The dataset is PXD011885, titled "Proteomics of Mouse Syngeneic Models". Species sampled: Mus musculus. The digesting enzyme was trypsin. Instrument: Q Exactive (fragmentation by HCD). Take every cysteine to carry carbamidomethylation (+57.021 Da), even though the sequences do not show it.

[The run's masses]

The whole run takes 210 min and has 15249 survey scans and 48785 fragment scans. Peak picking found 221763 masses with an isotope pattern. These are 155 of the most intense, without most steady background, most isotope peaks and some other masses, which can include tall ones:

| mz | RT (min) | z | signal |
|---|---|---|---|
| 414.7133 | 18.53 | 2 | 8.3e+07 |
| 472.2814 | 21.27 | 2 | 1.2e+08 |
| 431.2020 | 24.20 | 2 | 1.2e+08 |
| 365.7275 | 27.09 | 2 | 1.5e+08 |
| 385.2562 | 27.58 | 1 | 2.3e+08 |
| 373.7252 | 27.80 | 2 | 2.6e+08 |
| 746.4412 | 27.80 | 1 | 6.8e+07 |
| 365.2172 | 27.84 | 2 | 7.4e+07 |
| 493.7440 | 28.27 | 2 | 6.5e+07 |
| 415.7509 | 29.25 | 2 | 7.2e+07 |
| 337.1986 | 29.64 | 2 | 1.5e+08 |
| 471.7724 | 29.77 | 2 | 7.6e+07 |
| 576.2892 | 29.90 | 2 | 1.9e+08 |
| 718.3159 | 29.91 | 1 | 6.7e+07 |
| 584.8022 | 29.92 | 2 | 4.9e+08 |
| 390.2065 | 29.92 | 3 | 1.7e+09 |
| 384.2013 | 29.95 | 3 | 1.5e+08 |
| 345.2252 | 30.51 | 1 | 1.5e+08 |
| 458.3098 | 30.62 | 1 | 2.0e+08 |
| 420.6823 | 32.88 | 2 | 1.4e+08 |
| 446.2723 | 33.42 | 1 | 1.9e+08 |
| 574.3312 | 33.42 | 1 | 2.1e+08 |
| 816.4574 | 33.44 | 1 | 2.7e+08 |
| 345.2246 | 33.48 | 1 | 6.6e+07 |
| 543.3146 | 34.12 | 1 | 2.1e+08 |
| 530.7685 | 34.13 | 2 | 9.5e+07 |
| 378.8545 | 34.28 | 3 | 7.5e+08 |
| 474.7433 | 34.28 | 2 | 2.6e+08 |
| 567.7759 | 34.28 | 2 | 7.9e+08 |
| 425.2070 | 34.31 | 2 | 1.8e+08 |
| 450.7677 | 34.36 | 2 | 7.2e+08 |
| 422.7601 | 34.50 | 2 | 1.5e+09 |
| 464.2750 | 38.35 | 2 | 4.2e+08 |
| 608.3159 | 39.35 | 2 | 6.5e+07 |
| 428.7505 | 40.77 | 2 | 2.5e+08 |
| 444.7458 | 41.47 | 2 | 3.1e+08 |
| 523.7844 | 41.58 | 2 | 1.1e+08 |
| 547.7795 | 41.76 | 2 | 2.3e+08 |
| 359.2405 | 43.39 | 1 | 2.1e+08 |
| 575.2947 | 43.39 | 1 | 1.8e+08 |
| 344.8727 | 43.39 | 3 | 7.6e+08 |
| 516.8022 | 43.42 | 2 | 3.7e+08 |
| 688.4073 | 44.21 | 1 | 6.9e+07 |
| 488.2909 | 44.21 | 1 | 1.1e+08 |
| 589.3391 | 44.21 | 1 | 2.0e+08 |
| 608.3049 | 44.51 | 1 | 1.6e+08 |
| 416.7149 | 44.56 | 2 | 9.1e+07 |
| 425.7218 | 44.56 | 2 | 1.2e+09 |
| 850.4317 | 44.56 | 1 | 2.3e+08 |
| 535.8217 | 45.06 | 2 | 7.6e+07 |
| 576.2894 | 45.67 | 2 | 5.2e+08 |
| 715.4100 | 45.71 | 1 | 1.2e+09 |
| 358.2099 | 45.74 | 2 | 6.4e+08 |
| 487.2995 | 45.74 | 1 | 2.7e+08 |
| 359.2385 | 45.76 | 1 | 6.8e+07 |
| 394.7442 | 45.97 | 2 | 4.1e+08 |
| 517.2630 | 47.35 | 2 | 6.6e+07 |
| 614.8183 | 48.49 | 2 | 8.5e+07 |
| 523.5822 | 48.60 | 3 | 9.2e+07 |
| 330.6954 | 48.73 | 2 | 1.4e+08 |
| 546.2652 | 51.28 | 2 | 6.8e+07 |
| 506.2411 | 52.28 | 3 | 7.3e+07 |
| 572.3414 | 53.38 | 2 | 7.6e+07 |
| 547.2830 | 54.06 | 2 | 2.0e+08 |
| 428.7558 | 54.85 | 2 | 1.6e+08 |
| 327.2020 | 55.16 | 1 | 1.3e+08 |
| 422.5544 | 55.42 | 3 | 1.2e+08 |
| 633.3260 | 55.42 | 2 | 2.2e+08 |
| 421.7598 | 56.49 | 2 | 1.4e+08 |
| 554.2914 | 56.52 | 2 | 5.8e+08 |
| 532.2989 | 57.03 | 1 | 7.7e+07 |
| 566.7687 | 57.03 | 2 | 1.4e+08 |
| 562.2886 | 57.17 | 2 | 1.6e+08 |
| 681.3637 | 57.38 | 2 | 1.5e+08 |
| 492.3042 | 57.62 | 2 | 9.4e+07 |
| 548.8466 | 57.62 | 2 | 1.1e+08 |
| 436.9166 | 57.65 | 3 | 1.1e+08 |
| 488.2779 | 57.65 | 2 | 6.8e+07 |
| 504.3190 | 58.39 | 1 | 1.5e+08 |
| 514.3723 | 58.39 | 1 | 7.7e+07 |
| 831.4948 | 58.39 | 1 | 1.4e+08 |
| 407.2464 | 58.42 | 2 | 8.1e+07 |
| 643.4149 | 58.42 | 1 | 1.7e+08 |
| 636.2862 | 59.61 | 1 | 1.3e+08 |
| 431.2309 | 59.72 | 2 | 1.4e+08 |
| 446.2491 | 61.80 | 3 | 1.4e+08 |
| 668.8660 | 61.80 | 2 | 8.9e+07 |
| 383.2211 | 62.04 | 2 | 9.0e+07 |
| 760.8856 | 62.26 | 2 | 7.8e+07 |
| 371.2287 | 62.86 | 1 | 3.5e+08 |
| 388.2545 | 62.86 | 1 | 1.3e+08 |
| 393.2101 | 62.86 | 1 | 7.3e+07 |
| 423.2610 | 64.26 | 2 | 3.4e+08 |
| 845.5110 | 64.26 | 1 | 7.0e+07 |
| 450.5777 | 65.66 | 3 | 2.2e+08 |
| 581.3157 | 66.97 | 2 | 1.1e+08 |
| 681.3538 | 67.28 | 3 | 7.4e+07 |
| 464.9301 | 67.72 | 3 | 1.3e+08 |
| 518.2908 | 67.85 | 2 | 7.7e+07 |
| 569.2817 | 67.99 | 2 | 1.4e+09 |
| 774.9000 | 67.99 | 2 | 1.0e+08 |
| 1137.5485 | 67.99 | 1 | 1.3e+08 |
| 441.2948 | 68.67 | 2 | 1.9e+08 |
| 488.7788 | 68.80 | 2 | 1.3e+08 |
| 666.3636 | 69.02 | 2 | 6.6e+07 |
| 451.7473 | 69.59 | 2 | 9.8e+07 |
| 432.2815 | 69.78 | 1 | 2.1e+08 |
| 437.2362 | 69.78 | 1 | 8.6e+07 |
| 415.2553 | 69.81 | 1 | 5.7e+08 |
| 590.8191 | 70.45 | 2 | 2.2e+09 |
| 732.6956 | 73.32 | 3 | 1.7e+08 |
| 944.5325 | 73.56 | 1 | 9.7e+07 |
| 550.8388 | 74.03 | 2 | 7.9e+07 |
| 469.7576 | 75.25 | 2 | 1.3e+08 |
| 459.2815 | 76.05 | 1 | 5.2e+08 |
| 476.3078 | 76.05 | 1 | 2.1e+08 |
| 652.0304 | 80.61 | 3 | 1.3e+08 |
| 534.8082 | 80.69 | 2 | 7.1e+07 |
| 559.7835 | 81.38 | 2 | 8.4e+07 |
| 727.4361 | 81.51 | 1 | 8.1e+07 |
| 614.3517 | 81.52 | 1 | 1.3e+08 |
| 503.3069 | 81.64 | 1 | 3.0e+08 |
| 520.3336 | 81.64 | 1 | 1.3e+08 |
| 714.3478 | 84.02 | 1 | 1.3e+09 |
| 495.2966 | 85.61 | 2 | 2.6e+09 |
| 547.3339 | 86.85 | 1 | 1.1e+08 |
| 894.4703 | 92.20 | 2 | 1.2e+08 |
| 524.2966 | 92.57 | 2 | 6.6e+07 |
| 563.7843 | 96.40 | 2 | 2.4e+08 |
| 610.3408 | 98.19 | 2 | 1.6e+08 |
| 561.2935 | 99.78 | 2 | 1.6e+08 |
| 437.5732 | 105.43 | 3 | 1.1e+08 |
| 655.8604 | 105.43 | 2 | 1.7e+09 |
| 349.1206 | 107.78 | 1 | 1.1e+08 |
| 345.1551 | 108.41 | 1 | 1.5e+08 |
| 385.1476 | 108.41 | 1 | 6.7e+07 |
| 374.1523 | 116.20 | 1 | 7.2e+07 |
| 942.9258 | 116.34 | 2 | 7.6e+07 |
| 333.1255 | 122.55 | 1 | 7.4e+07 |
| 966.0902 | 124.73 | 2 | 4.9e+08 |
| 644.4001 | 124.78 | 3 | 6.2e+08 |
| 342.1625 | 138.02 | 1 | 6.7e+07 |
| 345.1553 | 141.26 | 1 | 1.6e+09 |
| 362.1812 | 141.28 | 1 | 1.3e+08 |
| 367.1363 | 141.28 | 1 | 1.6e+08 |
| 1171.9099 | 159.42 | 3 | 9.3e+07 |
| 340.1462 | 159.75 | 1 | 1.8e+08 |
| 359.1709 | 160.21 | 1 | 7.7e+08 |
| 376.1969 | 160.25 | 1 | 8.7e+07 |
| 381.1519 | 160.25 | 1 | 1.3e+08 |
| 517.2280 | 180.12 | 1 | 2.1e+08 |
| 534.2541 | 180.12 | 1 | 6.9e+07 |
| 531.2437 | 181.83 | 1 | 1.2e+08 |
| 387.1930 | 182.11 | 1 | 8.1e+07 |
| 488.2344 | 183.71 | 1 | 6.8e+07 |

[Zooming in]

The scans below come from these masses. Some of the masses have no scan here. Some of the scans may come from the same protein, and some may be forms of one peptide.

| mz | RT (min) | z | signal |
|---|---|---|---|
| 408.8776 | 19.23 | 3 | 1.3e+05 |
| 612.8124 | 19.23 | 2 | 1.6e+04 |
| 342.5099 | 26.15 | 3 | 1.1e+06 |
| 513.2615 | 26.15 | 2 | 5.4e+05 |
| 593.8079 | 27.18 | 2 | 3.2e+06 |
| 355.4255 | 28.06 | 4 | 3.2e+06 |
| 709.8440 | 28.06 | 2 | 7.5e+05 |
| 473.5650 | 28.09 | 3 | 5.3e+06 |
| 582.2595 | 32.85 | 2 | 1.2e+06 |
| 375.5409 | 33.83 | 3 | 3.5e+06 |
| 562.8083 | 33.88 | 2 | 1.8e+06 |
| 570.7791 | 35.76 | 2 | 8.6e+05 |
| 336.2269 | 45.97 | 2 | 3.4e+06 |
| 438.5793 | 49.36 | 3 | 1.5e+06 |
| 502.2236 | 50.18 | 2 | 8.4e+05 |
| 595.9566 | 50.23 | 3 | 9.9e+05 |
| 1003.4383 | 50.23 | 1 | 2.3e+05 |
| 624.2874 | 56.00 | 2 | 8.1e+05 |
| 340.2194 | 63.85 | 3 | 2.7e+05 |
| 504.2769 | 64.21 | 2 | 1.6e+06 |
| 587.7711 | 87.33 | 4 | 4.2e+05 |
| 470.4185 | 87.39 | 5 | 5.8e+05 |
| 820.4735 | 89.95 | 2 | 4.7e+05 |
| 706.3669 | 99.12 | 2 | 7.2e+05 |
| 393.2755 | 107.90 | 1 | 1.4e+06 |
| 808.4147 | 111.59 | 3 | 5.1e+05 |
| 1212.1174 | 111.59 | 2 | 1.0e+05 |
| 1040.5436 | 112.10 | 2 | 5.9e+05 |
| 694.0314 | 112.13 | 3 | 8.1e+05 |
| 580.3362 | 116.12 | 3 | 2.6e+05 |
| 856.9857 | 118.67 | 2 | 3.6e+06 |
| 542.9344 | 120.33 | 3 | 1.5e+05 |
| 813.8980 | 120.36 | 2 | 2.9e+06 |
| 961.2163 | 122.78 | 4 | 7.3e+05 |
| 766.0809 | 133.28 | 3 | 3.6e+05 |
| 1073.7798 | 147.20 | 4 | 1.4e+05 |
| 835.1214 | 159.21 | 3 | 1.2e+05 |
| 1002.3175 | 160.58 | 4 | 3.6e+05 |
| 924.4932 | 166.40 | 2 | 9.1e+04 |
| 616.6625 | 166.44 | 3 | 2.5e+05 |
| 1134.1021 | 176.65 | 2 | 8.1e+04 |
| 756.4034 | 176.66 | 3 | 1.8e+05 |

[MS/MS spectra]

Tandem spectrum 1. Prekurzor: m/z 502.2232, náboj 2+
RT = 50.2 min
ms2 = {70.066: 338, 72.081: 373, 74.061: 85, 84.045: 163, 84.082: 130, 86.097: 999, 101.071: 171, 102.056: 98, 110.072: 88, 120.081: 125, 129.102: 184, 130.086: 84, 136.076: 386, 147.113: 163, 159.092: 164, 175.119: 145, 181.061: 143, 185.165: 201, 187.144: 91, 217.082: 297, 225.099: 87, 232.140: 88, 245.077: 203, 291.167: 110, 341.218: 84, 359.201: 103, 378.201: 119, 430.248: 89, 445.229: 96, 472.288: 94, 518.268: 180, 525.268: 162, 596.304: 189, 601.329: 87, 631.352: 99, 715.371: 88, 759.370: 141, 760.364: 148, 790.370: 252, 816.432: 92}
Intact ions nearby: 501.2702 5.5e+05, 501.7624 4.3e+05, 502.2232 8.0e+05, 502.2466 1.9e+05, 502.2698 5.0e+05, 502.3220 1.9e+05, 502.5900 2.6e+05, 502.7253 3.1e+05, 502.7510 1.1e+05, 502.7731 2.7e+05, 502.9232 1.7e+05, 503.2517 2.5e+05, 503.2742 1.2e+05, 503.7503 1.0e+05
Proposed sequence: DEYAFSSGK, 0.99
Peak assignments:
- 136.076: imm(Y)
- 217.082: a2
- 245.077: b2
- 596.304: y6
- 129.102: y1-H2O
- 84.045: imm(E-H2O)
- 147.113: y1
- 525.268: y5
- 759.370: y7
- 84.082: imm(K-NH3)
- 120.081: imm(F)
- 378.201: y4
- 291.167: y3
- 102.056: imm(E)
- 130.086: y1-NH3

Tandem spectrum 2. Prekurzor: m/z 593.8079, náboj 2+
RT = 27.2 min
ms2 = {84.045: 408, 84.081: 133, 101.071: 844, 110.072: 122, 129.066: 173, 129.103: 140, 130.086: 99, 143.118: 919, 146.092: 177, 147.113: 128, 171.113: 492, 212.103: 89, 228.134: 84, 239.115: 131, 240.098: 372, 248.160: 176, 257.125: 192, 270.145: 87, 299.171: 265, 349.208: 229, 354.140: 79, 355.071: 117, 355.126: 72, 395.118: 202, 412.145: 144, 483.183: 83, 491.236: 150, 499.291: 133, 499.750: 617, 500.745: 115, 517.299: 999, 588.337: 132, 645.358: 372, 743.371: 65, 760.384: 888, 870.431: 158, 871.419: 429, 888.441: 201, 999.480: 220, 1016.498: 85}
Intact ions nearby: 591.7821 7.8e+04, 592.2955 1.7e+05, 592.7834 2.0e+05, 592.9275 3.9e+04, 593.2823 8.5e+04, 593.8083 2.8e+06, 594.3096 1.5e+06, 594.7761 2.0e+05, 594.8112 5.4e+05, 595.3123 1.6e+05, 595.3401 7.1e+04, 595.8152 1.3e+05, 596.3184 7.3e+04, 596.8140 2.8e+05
Proposed sequence: AVQQN[Deamidated]GAPATTK, 0.99
Peak assignments:
- 517.299: y5
- 143.118: a2
- 760.384: y8
- 101.071: imm(Q)
- 499.750: y10-H2O(2+)
- 171.113: b2
- 871.419: y9-NH3
- 84.045: imm(Q-NH3)
- 645.358: y7
- 299.171: b3
- 349.208: y3
- 999.480: y10-NH3
- 888.441: y9
- 257.125: internal QQ
- 248.160: y2
- 129.066: internal GA
- 870.431: y9-H2O
- 129.103: y1-H2O
- 499.291: y5-H2O
- 84.081: imm(K-NH3)
- 588.337: y6
- 147.113: y1
- 130.086: y1-NH3
- 270.145: internal PAT
- 1016.498: y10
- 228.134: internal VQ

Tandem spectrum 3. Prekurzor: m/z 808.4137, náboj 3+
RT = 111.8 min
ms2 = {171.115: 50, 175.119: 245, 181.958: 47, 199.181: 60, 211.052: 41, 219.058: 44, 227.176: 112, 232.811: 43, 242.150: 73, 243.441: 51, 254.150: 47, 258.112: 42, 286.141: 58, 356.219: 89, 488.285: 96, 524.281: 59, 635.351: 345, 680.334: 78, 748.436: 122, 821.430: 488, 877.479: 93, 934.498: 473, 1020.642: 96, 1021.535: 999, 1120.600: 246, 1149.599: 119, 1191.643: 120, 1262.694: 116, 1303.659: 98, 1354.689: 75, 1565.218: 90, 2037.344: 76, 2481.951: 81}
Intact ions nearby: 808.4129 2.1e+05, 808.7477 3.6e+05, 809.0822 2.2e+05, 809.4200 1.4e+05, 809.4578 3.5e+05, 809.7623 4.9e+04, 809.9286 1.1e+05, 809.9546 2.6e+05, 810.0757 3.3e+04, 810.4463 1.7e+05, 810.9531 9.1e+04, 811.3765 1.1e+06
Proposed sequence: GTIQELGQNQYAVSGEIFVVDR, 0.90
Peak assignments:
- 1021.535: y9
- 934.498: y8
- 635.351: y5
- 1120.600: y10
- 175.119: y1
- 748.436: y6
- 1191.643: y11
- 488.285: y4
- 877.479: y7
- 1354.689: y12
- 242.150: internal IQ
- 171.115: internal LG
- 254.150: b3-H2O

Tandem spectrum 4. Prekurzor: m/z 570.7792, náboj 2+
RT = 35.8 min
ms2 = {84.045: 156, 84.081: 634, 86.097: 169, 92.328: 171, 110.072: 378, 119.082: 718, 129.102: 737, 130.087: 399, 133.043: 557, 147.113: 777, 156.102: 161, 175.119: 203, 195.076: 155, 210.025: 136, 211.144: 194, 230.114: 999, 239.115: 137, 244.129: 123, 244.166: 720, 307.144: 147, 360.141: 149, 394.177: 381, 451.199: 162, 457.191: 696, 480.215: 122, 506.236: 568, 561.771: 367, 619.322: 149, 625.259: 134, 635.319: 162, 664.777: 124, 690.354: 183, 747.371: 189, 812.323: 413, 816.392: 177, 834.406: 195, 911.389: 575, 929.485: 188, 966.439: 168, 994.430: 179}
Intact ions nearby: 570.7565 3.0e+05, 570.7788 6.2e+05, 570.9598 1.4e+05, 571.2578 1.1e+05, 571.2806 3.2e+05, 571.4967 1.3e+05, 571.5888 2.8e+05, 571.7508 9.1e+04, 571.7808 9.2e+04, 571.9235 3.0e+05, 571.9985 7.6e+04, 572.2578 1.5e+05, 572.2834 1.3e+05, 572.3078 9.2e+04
Proposed sequence: RAYDLAGSCK, 0.99
Peak assignments:
- 147.113: y1
- 129.102: y1-H2O
- 84.081: imm(K-NH3)
- 506.236: b4
- 133.043: imm(C(cam))
- 130.087: y1-NH3
- 394.177: y3
- 561.771: prec-H2O(2+)
- 834.406: b8
- 747.371: b7
- 690.354: b6
- 994.430: b9
- 816.392: b8-H2O
- 86.097: imm(L/I)
- 966.439: y9-H2O
- 451.199: y4
- 635.319: y6
- 619.322: b5
- 307.144: y2

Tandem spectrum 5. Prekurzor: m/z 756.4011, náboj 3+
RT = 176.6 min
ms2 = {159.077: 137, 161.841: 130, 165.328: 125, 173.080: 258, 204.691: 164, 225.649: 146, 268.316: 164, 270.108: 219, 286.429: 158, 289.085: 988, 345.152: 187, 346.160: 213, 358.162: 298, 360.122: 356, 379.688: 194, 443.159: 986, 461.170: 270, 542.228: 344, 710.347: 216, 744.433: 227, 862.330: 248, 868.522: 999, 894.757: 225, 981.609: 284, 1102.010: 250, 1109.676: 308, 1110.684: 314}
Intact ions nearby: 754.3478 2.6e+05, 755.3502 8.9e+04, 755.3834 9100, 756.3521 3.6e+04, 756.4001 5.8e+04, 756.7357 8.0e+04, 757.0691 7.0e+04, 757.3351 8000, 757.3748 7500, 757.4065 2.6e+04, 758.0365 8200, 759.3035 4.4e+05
Proposed sequence: [Acetyl]-MDATVIDELQQILPIEQLR, 0.90
Peak assignments:
- 868.522: y7
- 289.085: b2
- 443.159: b4-H2O
- 360.122: b3
- 542.228: b5-H2O
- 1110.684: y9+i
- 1109.676: y9
- 358.162: internal IDE
- 981.609: y8
- 461.170: b4

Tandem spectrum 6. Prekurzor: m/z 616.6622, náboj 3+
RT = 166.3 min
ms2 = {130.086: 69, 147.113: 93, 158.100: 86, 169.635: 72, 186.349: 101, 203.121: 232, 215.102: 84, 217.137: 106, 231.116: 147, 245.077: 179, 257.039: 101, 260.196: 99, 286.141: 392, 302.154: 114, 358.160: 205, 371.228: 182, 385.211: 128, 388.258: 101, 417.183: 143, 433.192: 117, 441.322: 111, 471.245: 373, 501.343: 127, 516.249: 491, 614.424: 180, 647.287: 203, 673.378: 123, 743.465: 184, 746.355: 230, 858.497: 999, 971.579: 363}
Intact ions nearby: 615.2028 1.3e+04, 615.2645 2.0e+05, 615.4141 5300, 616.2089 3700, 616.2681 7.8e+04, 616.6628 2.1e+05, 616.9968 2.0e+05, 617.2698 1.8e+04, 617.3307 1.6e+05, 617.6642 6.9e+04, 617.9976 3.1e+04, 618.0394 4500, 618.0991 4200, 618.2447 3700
Proposed sequence: MVVDAVMMLDELLQLK, 0.99
Peak assignments:
- 858.497: y7
- 516.249: b5
- 286.141: internal VDA
- 471.245: internal LDEL
- 971.579: y8
- 203.121: a2
- 746.355: b7
- 358.160: internal LDE
- 743.465: y6
- 371.228: y3-NH3
- 614.424: y5
- 245.077: internal DE
- 231.116: b2
- 417.183: internal DAVM
- 385.211: internal VVDA
- 501.343: y4
- 433.192: internal AVMM
- 302.154: internal AVM
- 388.258: y3
- 260.196: y2
- 147.113: y1
- 215.102: internal VD
- 130.086: y1-NH3

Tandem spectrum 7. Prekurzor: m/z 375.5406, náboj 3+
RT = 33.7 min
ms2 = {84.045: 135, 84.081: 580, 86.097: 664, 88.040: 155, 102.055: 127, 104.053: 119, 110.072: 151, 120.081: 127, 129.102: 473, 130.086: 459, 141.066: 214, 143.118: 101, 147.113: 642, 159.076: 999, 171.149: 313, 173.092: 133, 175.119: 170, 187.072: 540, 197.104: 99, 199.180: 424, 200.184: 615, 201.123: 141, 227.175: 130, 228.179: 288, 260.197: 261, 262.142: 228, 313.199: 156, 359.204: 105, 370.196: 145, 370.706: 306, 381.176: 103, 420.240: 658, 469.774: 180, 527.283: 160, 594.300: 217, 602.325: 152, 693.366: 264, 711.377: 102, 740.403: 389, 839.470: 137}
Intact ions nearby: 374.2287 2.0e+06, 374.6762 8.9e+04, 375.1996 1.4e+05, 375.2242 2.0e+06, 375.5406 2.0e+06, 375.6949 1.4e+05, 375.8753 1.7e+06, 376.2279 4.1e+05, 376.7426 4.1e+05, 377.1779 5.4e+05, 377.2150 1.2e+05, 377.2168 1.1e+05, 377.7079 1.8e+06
Proposed sequence: DAVVGRPPADK, 0.99
Peak assignments:
- 159.076: a2
- 420.240: y8(2+)
- 147.113: y1
- 84.081: imm(K-NH3)
- 187.072: b2
- 129.102: y1-H2O
- 130.086: y1-NH3
- 740.403: y7
- 370.706: y7(2+)
- 262.142: y2
- 469.774: y9(2+)
- 527.283: y5
- 313.199: internal VGR
- 88.040: a1
- 839.470: y8
- 381.176: internal PPAD

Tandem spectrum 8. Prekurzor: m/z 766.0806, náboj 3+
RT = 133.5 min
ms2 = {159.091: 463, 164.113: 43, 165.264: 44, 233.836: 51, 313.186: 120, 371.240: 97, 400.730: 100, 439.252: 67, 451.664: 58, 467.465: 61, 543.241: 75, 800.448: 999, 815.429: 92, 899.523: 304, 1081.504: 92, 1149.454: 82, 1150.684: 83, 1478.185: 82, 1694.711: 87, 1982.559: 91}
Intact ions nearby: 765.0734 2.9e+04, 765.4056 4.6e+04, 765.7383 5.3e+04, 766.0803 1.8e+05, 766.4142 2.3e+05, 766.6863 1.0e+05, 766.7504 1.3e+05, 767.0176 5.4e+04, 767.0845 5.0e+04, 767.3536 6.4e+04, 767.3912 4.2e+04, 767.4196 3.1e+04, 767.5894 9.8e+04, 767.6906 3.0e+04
Proposed sequence: VVNLNGELGDSWIVPLDNLTK, 0.60 or anything else, 0.40
Peak assignments:
- 800.448: y7
- 159.091: imm(W)
- 899.523: y8
- 313.186: b3
- 400.730: y7(2+)
- 1081.504: b11-NH3

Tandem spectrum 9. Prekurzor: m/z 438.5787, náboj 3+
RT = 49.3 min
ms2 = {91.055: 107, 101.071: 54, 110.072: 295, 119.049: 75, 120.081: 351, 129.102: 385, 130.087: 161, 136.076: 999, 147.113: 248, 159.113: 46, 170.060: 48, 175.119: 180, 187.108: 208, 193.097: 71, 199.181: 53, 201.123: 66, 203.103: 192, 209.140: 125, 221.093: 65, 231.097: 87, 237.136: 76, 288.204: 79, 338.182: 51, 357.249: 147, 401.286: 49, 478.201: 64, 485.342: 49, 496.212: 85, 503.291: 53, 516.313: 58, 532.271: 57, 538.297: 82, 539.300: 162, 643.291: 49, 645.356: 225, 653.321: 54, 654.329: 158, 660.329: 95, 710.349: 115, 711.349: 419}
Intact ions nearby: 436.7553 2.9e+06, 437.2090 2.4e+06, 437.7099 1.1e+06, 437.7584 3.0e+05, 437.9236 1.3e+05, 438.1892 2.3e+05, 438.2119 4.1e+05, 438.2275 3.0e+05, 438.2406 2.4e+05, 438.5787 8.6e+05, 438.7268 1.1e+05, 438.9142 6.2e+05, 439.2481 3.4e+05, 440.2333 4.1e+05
Proposed sequence: HVDGSFSVKPLK, 0.99
Peak assignments:
- 129.102: y1-H2O
- 120.081: imm(F)
- 110.072: imm(H)
- 147.113: y1
- 539.300: y10(2+)
- 130.087: y1-NH3
- 357.249: y3
- 209.140: a2
- 496.212: b5
- 237.136: b2
- 478.201: b5-H2O
- 485.342: y4
- 643.291: b6

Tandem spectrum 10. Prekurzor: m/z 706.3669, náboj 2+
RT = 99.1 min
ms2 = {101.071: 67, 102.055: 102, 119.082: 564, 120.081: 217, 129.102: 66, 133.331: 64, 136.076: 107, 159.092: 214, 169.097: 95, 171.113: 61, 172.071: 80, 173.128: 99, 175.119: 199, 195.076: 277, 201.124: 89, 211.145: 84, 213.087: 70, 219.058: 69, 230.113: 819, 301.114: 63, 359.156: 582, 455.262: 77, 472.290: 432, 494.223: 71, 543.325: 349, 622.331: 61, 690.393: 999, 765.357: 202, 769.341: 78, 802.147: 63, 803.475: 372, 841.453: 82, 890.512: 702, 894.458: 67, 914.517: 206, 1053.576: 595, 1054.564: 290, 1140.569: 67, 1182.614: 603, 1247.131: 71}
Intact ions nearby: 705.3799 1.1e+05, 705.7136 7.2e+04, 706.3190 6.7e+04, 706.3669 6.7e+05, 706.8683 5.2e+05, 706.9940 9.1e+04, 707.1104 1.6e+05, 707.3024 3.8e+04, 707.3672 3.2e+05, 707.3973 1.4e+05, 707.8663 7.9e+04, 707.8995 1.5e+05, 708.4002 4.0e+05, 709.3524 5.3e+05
Proposed sequence: TQEYSIFAPLSR, 0.99
Peak assignments:
- 690.393: y6
- 230.113: b2
- 890.512: y8
- 1182.614: y10
- 1053.576: y9
- 359.156: b3
- 472.290: y4
- 803.475: y7
- 543.325: y5
- 120.081: imm(F)
- 175.119: y1
- 136.076: imm(Y)
- 102.055: imm(E)
- 173.128: internal SI-CO
- 169.097: internal AP
- 201.124: internal SI
- 211.145: internal PL
- 455.262: y4-NH3
- 213.087: b2-NH3
- 101.071: imm(Q)

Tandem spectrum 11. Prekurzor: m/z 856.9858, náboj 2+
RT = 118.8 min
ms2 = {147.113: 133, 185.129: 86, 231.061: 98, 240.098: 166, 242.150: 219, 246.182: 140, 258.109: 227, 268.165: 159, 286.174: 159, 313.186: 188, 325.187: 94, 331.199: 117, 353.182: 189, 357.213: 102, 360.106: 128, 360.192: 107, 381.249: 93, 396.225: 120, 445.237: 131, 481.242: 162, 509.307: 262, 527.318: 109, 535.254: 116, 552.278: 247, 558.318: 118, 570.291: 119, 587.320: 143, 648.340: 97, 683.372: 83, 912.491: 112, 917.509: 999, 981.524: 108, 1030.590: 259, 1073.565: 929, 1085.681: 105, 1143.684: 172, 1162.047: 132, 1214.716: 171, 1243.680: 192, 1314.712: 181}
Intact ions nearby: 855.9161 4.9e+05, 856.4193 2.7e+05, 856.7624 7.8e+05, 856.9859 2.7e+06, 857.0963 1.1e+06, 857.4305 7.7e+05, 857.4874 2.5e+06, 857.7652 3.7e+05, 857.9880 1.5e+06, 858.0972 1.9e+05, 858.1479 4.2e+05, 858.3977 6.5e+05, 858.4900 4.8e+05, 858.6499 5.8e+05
Proposed sequence: EQLQALIPYVLNPSK, 0.99
Peak assignments:
- 917.509: y8
- 1030.590: y9
- 552.278: b5-H2O
- 258.109: b2
- 242.150: internal QL
- 353.182: b3-H2O
- 313.186: y3-H2O
- 1143.684: y10
- 1214.716: y11
- 240.098: b2-H2O
- 481.242: b4-H2O
- 587.320: internal PYVLN
- 147.113: y1
- 445.237: y4
- 570.291: b5
- 558.318: y5
- 331.199: y3
- 360.192: internal PYV
- 325.187: internal LNP
- 185.129: internal AL
- 683.372: b6

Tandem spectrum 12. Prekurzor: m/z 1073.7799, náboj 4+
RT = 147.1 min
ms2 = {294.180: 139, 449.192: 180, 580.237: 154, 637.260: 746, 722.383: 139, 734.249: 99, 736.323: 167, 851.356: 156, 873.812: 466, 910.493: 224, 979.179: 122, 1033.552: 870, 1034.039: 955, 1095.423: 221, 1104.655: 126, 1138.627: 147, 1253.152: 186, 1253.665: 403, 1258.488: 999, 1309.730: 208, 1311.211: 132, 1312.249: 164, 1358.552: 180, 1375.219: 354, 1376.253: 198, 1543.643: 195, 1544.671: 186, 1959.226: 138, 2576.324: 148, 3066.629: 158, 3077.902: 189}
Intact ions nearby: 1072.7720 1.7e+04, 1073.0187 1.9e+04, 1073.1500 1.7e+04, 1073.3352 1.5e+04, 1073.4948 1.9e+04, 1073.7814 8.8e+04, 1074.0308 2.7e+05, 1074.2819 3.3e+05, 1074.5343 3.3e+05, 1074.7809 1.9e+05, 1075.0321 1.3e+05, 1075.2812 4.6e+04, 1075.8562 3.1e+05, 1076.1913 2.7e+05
Proposed sequence: TQLEHILLRPDTYIGSVEPLTQLMWVYDEDVGMNCR, 0.90
Peak assignments:
- 1258.488: y10
- 1033.552: b18(2+)
- 637.260: y5
- 1375.219: b24(2+)
- 910.493: b16-H2O(2+)
- 1095.423: y9
- 1309.730: b23(2+)
- 1543.643: y12
- 1253.152: b22(2+)
- 449.192: y3
- 736.323: y6
- 851.356: y7
- 580.237: y4
- 1138.627: b20(2+)
- 722.383: b6
- 1104.655: b9
- 979.179: b25(3+)

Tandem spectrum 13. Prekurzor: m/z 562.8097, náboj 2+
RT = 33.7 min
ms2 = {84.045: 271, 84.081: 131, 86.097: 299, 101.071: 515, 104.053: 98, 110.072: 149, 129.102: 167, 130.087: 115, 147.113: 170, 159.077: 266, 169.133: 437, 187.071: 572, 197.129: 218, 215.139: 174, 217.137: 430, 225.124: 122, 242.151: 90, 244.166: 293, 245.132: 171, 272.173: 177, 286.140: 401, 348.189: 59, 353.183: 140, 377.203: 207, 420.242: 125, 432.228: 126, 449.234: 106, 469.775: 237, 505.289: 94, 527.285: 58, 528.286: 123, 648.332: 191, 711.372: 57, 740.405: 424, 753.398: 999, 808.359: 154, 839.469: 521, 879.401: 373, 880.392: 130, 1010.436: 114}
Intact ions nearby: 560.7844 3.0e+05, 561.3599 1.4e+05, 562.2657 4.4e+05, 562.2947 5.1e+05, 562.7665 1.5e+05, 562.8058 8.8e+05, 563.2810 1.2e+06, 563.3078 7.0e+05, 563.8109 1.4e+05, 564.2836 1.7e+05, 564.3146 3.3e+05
The same neutral mass as scan 7, at another charge and at about the same time. Recurring here: scan 7's b2, y1, y5, y7, y8, y8(2+) and y9(2+).
Proposed sequence: DAVVGRPPADK, 0.99
Peak assignments:
- 187.071: b2
- 839.469: y8
- 740.405: y7
- 286.140: b3
- 159.077: a2
- 469.775: y9(2+)
- 147.113: y1
- 129.102: y1-H2O
- 84.081: imm(K-NH3)
- 420.242: y8(2+)
- 130.087: y1-NH3
- 505.289: y10(2+)
- 527.285: y5

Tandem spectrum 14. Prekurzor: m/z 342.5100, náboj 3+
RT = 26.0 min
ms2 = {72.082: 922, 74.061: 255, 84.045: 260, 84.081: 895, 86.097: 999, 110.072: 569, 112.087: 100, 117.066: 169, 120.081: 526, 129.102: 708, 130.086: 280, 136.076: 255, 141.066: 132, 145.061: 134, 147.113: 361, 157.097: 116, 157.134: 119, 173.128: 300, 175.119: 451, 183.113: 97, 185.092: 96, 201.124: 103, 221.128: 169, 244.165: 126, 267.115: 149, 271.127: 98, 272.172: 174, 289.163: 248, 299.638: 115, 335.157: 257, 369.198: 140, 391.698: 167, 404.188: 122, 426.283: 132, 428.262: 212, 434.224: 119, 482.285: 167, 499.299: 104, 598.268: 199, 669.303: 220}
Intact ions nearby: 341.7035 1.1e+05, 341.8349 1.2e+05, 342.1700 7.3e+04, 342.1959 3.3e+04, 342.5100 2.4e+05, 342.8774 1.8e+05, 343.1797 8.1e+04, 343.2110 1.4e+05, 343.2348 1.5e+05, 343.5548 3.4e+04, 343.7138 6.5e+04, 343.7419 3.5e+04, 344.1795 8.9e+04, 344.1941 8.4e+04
Proposed sequence: SGVLAGHDNR, 0.99
Peak assignments:
- 86.097: imm(L/I)
- 72.082: imm(V)
- 129.102: internal GV-CO
- 110.072: imm(H)
- 175.119: y1
- 335.157: y6(2+)
- 289.163: y2
- 669.303: y6
- 598.268: y5
- 117.066: a2
- 391.698: y7(2+)
- 145.061: b2
- 404.188: y3
- 157.097: internal GV
- 299.638: y5(2+)
- 112.087: imm(R-NH3)
- 271.127: y4(2+)

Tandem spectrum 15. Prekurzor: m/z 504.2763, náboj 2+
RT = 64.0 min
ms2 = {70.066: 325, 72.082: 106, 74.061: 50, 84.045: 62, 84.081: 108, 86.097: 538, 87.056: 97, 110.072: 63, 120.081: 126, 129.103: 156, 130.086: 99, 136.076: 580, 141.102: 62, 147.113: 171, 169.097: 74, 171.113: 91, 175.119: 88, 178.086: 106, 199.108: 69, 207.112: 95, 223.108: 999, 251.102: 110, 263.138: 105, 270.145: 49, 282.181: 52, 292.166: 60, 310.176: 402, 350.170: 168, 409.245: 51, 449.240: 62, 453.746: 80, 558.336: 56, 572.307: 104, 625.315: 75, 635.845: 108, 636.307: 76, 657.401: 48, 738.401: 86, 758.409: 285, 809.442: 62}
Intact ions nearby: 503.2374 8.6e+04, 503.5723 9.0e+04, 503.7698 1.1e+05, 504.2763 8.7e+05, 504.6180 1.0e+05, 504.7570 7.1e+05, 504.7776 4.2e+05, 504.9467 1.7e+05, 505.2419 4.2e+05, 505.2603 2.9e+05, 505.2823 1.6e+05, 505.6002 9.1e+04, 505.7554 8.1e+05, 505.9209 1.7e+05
Proposed sequence: TPALISDYK, 0.99
Peak assignments:
- 136.076: imm(Y)
- 86.097: imm(L/I)
- 310.176: y2
- 70.066: imm(P)
- 147.113: y1
- 129.103: y1-H2O
- 84.081: imm(K-NH3)
- 130.086: y1-NH3
- 171.113: a2
- 738.401: y6
- 453.746: y8(2+)
- 625.315: y5
- 169.097: internal PA
- 199.108: b2
- 141.102: internal PA-CO
- 809.442: y7
- 292.166: y2-H2O
- 282.181: internal PAL
- 74.061: a1
- 270.145: b3

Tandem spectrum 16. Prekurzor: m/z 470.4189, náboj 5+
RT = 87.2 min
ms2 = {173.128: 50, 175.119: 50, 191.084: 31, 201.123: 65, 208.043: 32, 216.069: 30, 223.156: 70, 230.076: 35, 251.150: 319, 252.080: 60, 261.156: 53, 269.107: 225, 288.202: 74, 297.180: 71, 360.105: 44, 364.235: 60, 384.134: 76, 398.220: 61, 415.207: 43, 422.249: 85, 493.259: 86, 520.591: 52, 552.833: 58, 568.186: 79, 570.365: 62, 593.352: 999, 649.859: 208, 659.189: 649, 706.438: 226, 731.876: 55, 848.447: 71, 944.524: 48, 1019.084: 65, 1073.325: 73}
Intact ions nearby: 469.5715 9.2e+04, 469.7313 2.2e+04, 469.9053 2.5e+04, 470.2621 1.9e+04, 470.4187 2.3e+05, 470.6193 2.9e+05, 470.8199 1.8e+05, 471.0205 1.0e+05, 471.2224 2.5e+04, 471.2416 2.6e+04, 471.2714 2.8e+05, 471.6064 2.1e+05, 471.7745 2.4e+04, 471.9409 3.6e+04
Proposed sequence: MHDCDINDDEFLHLPAHLR, 0.99
Peak assignments:
- 593.352: y5
- 659.189: b5
- 251.150: internal LH
- 706.438: y6
- 269.107: b2
- 422.249: y7(2+)
- 384.134: b3
- 288.202: y2
- 297.180: y5(2+)
- 223.156: internal LH-CO
- 398.220: internal FLH
- 364.235: internal LHL
- 731.876: y12(2+)
- 175.119: y1
- 360.105: internal DDE
- 230.076: internal ND

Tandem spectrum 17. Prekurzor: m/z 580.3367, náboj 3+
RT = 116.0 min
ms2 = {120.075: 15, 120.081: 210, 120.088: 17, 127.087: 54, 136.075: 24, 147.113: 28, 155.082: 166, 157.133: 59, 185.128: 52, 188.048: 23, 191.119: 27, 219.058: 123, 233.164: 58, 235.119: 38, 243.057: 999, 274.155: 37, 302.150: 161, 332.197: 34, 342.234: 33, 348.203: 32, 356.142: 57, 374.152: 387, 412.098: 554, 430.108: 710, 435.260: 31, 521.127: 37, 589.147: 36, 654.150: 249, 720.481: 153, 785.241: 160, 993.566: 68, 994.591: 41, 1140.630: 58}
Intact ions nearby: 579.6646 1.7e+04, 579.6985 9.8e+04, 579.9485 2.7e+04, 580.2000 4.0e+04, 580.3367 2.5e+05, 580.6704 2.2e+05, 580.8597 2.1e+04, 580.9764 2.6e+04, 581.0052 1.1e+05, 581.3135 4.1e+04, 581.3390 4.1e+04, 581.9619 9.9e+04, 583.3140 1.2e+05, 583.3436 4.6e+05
Proposed sequence: GPFIAIFASDPHIIIK, 0.90
Peak assignments:
- 120.081: imm(F)
- 155.082: b2
- 302.150: b3
- 720.481: y6
- 993.566: y9
- 1140.630: y10
- 127.087: a2
- 274.155: a3
- 147.113: y1

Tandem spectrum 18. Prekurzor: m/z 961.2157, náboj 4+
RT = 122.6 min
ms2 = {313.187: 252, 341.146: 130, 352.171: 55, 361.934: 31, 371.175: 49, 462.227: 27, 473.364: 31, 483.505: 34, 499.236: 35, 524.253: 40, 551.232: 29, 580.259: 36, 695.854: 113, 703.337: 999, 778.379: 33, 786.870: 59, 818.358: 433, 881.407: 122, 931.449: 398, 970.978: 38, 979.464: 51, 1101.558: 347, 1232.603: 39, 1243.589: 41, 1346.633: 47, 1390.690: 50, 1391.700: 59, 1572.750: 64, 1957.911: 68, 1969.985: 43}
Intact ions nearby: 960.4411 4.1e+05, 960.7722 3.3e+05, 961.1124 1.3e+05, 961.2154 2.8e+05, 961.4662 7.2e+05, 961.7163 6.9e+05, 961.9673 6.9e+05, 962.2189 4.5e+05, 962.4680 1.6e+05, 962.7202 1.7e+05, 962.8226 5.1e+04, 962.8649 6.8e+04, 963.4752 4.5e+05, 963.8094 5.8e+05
Proposed sequence: NVVPICQPSAGVHIVMPGYYSPENMGLLDPATSDGR, 0.60 or anything else, 0.40
Peak assignments:
- 703.337: y7
- 818.358: y8
- 931.449: y9
- 1101.558: y11
- 313.187: b3
- 341.146: internal PEN
- 1572.750: y15
- 786.870: y15(2+)
- 352.171: y7(2+)
- 371.175: internal PIC
- 1346.633: y13
- 1232.603: y12
- 499.236: internal PICQ

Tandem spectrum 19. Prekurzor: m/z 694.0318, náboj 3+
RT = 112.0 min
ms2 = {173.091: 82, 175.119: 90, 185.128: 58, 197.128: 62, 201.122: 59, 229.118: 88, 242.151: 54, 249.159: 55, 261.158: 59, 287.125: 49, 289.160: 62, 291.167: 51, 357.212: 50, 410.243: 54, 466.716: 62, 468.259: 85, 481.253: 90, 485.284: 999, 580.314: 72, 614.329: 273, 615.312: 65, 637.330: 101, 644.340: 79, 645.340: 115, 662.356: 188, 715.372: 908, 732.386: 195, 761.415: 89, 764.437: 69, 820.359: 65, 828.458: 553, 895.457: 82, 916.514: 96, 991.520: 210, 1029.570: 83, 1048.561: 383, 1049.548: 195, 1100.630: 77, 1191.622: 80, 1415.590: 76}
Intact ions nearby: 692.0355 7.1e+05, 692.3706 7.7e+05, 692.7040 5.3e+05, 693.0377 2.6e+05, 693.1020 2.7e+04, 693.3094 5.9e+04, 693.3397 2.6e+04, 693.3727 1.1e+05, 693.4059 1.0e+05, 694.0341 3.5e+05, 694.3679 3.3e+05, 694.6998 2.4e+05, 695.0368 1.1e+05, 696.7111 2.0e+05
Proposed sequence: QVSLAYVEAAGYLTEPVNR, 0.99
Peak assignments:
- 485.284: y4
- 715.372: y6
- 828.458: y7
- 1048.561: y9
- 614.329: y5
- 991.520: y8
- 662.356: b6
- 175.119: y1
- 761.415: b7
- 229.118: internal VE
- 468.259: y4-NH3
- 644.340: b6-H2O
- 197.128: internal PV
- 289.160: y2
- 201.122: internal SL
- 185.128: internal LA
- 410.243: b4-H2O

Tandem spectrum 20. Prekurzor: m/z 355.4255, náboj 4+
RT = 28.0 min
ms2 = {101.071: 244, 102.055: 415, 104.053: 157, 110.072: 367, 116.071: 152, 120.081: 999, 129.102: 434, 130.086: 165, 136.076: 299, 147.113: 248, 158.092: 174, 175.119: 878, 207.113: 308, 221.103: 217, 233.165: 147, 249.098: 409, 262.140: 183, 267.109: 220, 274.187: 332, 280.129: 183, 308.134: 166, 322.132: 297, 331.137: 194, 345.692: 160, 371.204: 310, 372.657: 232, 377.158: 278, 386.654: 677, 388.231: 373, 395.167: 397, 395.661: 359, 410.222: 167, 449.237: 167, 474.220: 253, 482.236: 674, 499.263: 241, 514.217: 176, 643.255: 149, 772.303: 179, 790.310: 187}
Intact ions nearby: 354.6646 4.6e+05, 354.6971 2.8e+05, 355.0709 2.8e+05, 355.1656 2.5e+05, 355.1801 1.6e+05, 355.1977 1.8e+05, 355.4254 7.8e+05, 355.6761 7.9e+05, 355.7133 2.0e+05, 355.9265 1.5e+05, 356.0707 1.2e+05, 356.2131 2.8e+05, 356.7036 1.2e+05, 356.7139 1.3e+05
Proposed sequence: EHQHEEIQNVR, 0.99
Peak assignments:
- 175.119: y1
- 386.654: b6-H2O(2+)
- 102.055: a1
- 249.098: b2-H2O
- 395.167: b3
- 388.231: y3
- 110.072: imm(H)
- 395.661: b6(2+)
- 274.187: y2
- 371.204: y3-NH3
- 322.132: b5-H2O(2+)
- 377.158: b3-H2O
- 101.071: imm(Q)
- 499.263: y4-NH3
- 267.109: b2
- 331.137: b5(2+)
- 790.310: b6
- 772.303: b6-H2O
- 514.217: b4-H2O
- 158.092: y1-NH3
- 643.255: b5-H2O

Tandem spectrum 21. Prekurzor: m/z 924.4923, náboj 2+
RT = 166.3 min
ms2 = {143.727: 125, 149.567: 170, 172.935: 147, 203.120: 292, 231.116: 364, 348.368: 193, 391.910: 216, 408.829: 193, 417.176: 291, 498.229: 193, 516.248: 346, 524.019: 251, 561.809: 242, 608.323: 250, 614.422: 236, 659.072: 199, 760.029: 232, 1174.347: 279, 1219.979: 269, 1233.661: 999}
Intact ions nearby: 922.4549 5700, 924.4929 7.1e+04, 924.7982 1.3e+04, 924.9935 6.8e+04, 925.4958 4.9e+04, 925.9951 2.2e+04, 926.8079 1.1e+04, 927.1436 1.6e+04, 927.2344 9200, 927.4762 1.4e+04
Same neutral mass as scan 6, at another charge and at about the same time. Shared peaks include scan 6's b2, b5 and y5.
Proposed sequence: MVVDAVMMLDELLQLK, 0.90
Peak assignments:
- 1233.661: y10
- 231.116: b2
- 516.248: b5
- 203.120: a2
- 608.323: y10-H2O(2+)
- 614.422: y5
- 498.229: b5-H2O

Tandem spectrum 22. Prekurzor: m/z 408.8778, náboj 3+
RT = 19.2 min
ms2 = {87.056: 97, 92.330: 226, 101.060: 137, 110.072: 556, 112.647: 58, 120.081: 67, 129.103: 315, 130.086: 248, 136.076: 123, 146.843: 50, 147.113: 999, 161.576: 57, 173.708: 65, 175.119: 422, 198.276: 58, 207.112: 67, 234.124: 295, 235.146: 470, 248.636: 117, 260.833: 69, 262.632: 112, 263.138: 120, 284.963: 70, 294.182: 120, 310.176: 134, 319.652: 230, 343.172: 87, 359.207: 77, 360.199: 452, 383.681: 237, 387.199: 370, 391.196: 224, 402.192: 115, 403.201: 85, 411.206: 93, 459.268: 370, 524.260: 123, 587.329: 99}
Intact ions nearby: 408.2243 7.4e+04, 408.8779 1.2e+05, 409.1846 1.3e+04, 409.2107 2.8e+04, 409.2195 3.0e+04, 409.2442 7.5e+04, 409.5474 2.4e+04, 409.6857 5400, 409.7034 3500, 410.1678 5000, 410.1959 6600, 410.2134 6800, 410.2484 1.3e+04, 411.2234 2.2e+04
Proposed sequence: RTEHNQVANR, 0.99
Peak assignments:
- 110.072: imm(H)
- 360.199: y3
- 175.119: y1
- 459.268: y4
- 387.199: b3
- 383.681: b6(2+)
- 319.652: b5(2+)
- 524.260: b4
- 262.632: b4(2+)
- 587.329: y5
- 87.056: imm(N)
- 411.206: y7-NH3(2+)
- 343.172: y3-NH3
- 403.201: prec-NH3(3+)
- 359.207: a3

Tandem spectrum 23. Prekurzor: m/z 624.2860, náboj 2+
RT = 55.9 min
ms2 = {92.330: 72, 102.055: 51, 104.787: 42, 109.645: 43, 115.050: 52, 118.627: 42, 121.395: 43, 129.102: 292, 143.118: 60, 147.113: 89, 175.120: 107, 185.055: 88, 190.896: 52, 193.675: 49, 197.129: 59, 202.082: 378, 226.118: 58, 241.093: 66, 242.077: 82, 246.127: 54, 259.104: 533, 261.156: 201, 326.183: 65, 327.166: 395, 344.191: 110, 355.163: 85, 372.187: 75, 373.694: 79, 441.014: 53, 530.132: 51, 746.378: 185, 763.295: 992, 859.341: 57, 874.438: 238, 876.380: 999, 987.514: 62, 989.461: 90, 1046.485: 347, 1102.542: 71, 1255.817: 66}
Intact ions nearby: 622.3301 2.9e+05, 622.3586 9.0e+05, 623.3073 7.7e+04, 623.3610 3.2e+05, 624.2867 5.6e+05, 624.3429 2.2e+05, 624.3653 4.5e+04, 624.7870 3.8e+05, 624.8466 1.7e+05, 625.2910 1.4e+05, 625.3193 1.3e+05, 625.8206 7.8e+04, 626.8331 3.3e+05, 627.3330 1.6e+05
Proposed sequence: NSGSAAEQEQAR, 0.90
Peak assignments:
- 259.104: b3
- 202.082: b2
- 1046.485: y10
- 175.120: y1
- 989.461: y9
- 185.055: b2-NH3
- 242.077: b3-NH3
- 241.093: b3-H2O
- 102.055: imm(E)

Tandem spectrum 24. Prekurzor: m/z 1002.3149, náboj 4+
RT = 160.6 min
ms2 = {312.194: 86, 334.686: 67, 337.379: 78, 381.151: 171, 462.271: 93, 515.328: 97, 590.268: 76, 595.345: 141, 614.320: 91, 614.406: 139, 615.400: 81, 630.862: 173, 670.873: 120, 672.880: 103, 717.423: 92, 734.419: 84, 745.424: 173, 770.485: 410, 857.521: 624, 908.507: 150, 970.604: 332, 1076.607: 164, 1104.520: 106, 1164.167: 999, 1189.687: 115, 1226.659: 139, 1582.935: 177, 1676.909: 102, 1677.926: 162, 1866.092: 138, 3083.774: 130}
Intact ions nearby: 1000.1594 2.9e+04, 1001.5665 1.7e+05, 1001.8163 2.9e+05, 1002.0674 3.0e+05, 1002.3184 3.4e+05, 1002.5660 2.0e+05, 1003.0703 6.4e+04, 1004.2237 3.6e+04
Proposed sequence: TPIPTPSTLPALATVSEPPGPLPSVPVESSLLSGVVQVLR at M+3, 0.90
Peak assignments:
- 1164.167: y23(2+)
- 857.521: y8
- 770.485: y7
- 970.604: y9
- 1582.935: y15
- 1076.607: b11
- 1677.926: b17+i
- 908.507: b9
- 614.406: y5
- 1866.092: y18
- 1189.687: b12
- 1676.909: b17
- 515.328: y4
- 462.271: internal PPGPL
- 312.194: b3
- 734.419: y14-H2O(2+)

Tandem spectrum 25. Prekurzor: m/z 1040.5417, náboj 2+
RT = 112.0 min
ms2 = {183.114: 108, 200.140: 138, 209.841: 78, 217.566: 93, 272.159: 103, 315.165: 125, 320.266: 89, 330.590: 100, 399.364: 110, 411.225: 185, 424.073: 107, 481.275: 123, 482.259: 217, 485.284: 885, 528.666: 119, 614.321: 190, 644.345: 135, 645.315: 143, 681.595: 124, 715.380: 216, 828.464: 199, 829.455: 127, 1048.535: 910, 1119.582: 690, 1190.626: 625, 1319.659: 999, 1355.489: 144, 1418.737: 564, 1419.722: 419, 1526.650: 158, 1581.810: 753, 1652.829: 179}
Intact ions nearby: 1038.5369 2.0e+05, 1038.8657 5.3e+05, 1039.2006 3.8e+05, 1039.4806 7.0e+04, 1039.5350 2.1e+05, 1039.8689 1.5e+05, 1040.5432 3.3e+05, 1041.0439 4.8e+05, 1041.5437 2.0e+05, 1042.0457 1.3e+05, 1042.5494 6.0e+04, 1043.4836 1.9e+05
Same neutral mass as scan 19, at another charge and at about the same time. The peaks in common include that scan's y4, y5, y6 and y7.
Proposed sequence: QVSLAYVEAAGYLTEPVNR, 0.99
Peak assignments:
- 1319.659: y12
- 1048.535: y9
- 485.284: y4
- 1581.810: y14
- 1119.582: y10
- 1190.626: y11
- 1418.737: y13
- 482.259: b5-NH3
- 715.380: y6
- 828.464: y7
- 614.321: y5
- 411.225: b4-NH3
- 1652.829: y15
- 645.315: b6-NH3
- 200.140: a2
- 644.345: b6-H2O
- 315.165: b3
- 481.275: b5-H2O
- 272.159: internal SLA

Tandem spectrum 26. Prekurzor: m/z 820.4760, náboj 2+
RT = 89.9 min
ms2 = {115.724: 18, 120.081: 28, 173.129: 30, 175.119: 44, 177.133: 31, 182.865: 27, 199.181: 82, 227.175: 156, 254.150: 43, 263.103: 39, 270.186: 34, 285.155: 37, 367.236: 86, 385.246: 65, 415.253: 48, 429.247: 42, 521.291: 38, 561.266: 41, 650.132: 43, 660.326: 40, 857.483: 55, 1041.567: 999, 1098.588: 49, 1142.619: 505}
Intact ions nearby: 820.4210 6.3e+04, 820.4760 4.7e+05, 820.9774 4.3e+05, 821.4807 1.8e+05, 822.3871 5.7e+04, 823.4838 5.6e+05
Proposed sequence: LLASITPSPSGQSIIR, 0.90
Peak assignments:
- 1041.567: y10
- 1142.619: y11
- 227.175: b2
- 367.236: b4-H2O
- 199.181: a2
- 385.246: b4
- 857.483: y8
- 175.119: y1
- 429.247: y8(2+)
- 521.291: y10(2+)

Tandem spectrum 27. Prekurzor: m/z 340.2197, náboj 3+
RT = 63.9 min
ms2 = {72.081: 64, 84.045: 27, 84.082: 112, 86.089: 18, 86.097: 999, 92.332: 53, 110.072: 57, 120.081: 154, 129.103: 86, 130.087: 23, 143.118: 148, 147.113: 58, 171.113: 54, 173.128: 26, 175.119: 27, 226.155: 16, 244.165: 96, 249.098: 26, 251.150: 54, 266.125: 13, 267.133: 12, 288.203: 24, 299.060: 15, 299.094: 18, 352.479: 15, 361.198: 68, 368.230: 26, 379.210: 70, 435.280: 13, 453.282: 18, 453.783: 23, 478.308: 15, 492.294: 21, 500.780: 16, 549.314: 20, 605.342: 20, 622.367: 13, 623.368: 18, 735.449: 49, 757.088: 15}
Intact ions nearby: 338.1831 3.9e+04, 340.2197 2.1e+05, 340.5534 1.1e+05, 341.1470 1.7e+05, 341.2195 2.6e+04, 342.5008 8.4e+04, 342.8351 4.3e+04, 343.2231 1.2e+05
Proposed sequence: IGLIQHLPK, 0.99
Peak assignments:
- 86.097: imm(L/I)
- 143.118: a2
- 84.082: imm(K-NH3)
- 244.165: y2
- 129.103: y1-H2O
- 379.210: internal IQH
- 147.113: y1
- 110.072: imm(H)
- 251.150: internal HL
- 171.113: b2
- 735.449: y6
- 84.045: imm(Q-NH3)
- 368.230: y6(2+)
- 130.087: y1-NH3
- 492.294: internal LIQH
- 605.342: y5-NH3
- 453.282: y8(2+)
- 226.155: y2-H2O
- 266.125: internal QH
- 622.367: y5

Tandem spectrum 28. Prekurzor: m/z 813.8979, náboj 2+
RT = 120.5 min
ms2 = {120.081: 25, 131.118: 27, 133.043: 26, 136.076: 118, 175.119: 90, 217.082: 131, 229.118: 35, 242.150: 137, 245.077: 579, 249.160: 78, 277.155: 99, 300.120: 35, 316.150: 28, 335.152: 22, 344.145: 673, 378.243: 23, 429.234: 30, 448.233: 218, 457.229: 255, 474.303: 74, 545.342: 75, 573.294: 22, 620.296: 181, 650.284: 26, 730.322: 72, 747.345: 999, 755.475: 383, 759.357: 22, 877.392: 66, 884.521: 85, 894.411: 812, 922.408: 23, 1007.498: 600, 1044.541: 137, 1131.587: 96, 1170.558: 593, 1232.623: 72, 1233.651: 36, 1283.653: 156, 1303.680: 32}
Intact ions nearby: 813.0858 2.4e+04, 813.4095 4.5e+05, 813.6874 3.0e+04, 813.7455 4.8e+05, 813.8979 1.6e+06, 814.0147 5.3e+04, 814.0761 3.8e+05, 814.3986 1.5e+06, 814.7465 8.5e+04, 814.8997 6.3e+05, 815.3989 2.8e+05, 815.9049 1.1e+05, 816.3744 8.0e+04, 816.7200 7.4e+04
Proposed sequence: DEVLYLFPSDLCR, 0.99
Peak assignments:
- 747.345: y6
- 894.411: y7
- 344.145: b3
- 1007.498: y8
- 1170.558: y9
- 245.077: b2
- 457.229: b4
- 448.233: y3
- 620.296: b5
- 1283.653: y10
- 217.082: a2
- 136.076: imm(Y)
- 277.155: internal LY
- 175.119: y1
- 249.160: internal LY-CO
- 730.322: y6-NH3
- 877.392: y7-NH3
- 300.120: internal PSD
- 229.118: internal EV
- 429.234: a4
- 316.150: a3
- 133.043: imm(C(cam))
- 120.081: imm(F)
- 335.152: y2

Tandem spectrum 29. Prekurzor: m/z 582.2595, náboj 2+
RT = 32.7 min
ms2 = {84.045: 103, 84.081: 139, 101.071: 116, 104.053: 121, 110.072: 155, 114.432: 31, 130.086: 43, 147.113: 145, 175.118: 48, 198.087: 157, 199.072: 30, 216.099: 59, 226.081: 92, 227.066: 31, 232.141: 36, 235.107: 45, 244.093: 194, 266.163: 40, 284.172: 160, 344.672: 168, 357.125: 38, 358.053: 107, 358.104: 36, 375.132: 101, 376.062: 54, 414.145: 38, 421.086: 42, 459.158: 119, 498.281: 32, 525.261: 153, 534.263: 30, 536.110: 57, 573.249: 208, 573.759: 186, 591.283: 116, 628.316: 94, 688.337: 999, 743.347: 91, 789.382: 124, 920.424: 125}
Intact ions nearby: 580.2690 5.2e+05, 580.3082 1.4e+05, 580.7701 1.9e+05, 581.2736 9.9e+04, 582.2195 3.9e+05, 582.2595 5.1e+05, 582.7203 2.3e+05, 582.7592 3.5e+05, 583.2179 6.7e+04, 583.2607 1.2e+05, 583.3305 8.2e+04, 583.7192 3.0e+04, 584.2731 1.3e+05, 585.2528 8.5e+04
Proposed sequence: QDMTPGGTSGGR, 0.99
Peak assignments:
- 688.337: y8
- 573.249: prec-H2O(2+)
- 244.093: b2
- 344.672: y8(2+)
- 920.424: y10
- 789.382: y9
- 104.053: imm(M)
- 459.158: b4-NH3
- 101.071: a1
- 591.283: y7
- 84.045: imm(Q-NH3)
- 375.132: b3
- 226.081: b2-H2O
- 216.099: a2
- 175.118: y1
- 357.125: b3-H2O
- 358.104: b3-NH3
- 232.141: y2
- 227.066: b2-NH3
- 534.263: y6

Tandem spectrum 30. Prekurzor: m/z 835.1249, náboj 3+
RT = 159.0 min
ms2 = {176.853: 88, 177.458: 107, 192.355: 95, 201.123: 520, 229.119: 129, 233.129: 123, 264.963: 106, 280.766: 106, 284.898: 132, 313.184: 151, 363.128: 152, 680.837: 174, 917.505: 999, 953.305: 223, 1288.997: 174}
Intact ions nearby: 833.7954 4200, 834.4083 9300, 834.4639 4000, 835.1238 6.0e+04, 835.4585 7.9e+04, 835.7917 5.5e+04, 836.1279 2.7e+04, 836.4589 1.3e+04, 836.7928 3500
Proposed sequence: DIASEFKEQLQALIPYVLNPSK, 0.60 or anything else, 0.40
Peak assignments:
- 917.505: y8
- 201.123: a2
- 680.837: b12(2+)
- 313.184: y3-H2O
- 229.119: b2

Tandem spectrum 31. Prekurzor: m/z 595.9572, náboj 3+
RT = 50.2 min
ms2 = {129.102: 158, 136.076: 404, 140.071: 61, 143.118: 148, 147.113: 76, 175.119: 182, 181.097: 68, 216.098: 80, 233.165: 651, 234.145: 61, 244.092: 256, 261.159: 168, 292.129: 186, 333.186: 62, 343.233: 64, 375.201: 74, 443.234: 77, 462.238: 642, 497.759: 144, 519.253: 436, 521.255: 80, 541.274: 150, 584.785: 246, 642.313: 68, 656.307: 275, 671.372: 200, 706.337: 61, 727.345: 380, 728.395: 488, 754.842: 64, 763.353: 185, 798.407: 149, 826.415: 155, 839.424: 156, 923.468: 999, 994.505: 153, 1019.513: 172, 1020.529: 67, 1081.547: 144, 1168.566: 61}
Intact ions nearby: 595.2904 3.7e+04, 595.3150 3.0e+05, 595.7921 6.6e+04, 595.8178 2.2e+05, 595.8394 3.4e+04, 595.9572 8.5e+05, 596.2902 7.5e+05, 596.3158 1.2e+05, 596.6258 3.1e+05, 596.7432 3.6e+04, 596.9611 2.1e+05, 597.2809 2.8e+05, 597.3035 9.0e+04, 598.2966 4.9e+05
Proposed sequence: FLNENSSAPVAHGESAR, 0.99
Peak assignments:
- 923.468: y9
- 233.165: a2
- 462.238: y4
- 519.253: y5
- 727.345: y7
- 656.307: y6
- 244.092: internal NE
- 584.785: y12(2+)
- 763.353: y15(2+)
- 175.119: y1
- 261.159: b2
- 826.415: y8
- 994.505: y10
- 541.274: y11(2+)
- 1081.547: y11
- 497.759: y10(2+)
- 216.098: internal NE-CO
- 375.201: b3
- 754.842: y15-NH3(2+)
- 333.186: y3
- 706.337: y14(2+)
- 1168.566: y12
Likely also present: AVYQGPGSSPVK (2+, m/z 595.32): y1 147.113, y3 343.233, y7 671.372, y8 728.395, y10 1019.513

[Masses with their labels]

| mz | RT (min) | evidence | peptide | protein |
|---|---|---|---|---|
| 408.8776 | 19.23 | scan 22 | RTEHNQVANR | a variant or close relative of Tmpo |
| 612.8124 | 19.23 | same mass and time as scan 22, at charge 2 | RTEHNQVANR | a variant or close relative of Tmpo |
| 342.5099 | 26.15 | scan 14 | SGVLAGHDNR | Gnb4 |
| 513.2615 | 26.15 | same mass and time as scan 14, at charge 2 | SGVLAGHDNR | Gnb4 |
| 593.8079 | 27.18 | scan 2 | AVQQN[Deamidated]GAPATTK | Elovl1 |
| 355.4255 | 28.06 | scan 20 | EHQHEEIQNVR | Atl3 |
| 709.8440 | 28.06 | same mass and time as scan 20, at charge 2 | EHQHEEIQNVR | Atl3 |
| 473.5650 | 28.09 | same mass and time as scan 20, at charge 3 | EHQHEEIQNVR | Atl3 |
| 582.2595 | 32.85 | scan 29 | QDMTPGGTSGGR | Lrp10 |
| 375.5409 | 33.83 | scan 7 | DAVVGRPPADK | Atl3 |
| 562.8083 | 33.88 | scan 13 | DAVVGRPPADK | Atl3 |
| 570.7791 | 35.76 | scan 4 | RAYDLAGSCK | Top2b |
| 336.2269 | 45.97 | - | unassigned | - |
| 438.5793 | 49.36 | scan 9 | HVDGSFSVKPLK | Mgrn1 |
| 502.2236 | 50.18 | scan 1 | DEYAFSSGK | Top2b |
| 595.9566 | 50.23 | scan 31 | FLNENSSAPVAHGESAR | Kidins220 |
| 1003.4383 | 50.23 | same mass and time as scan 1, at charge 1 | DEYAFSSGK | Top2b |
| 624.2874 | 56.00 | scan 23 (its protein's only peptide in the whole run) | NSGSAAEQEQAR | Cnnm1 (rests on one peptide) |
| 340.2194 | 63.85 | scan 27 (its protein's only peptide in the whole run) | IGLIQHLPK | Rnf11 (rests on one peptide) |
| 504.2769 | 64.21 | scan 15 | TPALISDYK | Top2b |
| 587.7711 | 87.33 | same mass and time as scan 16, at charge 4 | MHDCDINDDEFLHLPAHLR | Timm29 |
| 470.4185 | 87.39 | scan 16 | MHDCDINDDEFLHLPAHLR | Timm29 |
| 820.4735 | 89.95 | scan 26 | LLASITPSPSGQSIIR | Spry3 |
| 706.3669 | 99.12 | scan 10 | TQEYSIFAPLSR | Lrp10 |
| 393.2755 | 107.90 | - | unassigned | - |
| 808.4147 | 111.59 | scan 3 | GTIQELGQNQYAVSGEIFVVDR | Top2b |
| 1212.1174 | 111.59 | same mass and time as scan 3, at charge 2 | GTIQELGQNQYAVSGEIFVVDR | Top2b |
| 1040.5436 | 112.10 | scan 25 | QVSLAYVEAAGYLTEPVNR | Gpd2 |
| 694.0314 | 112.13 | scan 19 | QVSLAYVEAAGYLTEPVNR | Gpd2 |
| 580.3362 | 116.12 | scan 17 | GPFIAIFASDPHIIIK | Kidins220 |
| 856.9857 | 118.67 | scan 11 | EQLQALIPYVLNPSK | Atl3 |
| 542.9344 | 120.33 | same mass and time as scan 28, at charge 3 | DEVLYLFPSDLCR | Scarb2 |
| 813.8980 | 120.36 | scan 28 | DEVLYLFPSDLCR | Scarb2 |
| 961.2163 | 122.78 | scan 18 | NVVPICQPSAGVHIVMPGYYSPENMGLLDPATSDGR (uncertain) | Gpd2, if the peptide is right |
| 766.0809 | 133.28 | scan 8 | VVNLNGELGDSWIVPLDNLTK (uncertain) | Podxl, if the peptide is right |
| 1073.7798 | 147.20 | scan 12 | TQLEHILLRPDTYIGSVEPLTQLMWVYDEDVGMNCR | Top2b |
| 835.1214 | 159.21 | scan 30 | DIASEFKEQLQALIPYVLNPSK (uncertain) | Atl3, if the peptide is right |
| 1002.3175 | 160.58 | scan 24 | TPIPTPSTLPALATVSEPPGPLPSVPVESSLLSGVVQVLR at M+3 | Lrp10 |
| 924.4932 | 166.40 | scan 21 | MVVDAVMMLDELLQLK | Cct7 |
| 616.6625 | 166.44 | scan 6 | MVVDAVMMLDELLQLK | Cct7 |
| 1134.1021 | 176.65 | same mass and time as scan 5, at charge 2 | [Acetyl]-MDATVIDELQQILPIEQLR | Spry3 |
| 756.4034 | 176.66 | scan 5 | [Acetyl]-MDATVIDELQQILPIEQLR | Spry3 |

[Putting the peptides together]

- Scans 1, 3, 4, 12 and 15: 5 peptides of DNA topoisomerase 2-beta (Top2b, Q64511). These scans cover residues 47-82, 251-260, 906-927, 959-967 and 1406-1414 of its 1612 residues.
- Scans 5 and 26: 2 peptides of Protein sprouty homolog 3 (Spry3, Q3UUD2). These scans cover residues 1-19 and 99-114 of its 288 residues.
- Scans 7, 11, 13 and 20: 3 peptides of Atlastin-3 (Atl3, Q91YH5). These scans cover residues 240-250, 291-305 and 528-538 of its 541 residues. Scan 30 may belong here too.
- Scans 10, 24 and 29: 3 peptides of Low-density lipoprotein receptor-related protein 10 (Lrp10, Q7TQH7). These scans cover residues 472-483, 535-546 and 620-659 of its 713 residues.
- Scans 17 and 31: 2 peptides of Kinase D-interacting substrate of 220 kDa (Kidins220, E9Q9B7). These scans cover residues 798-813 and 1313-1329 of its 1793 residues.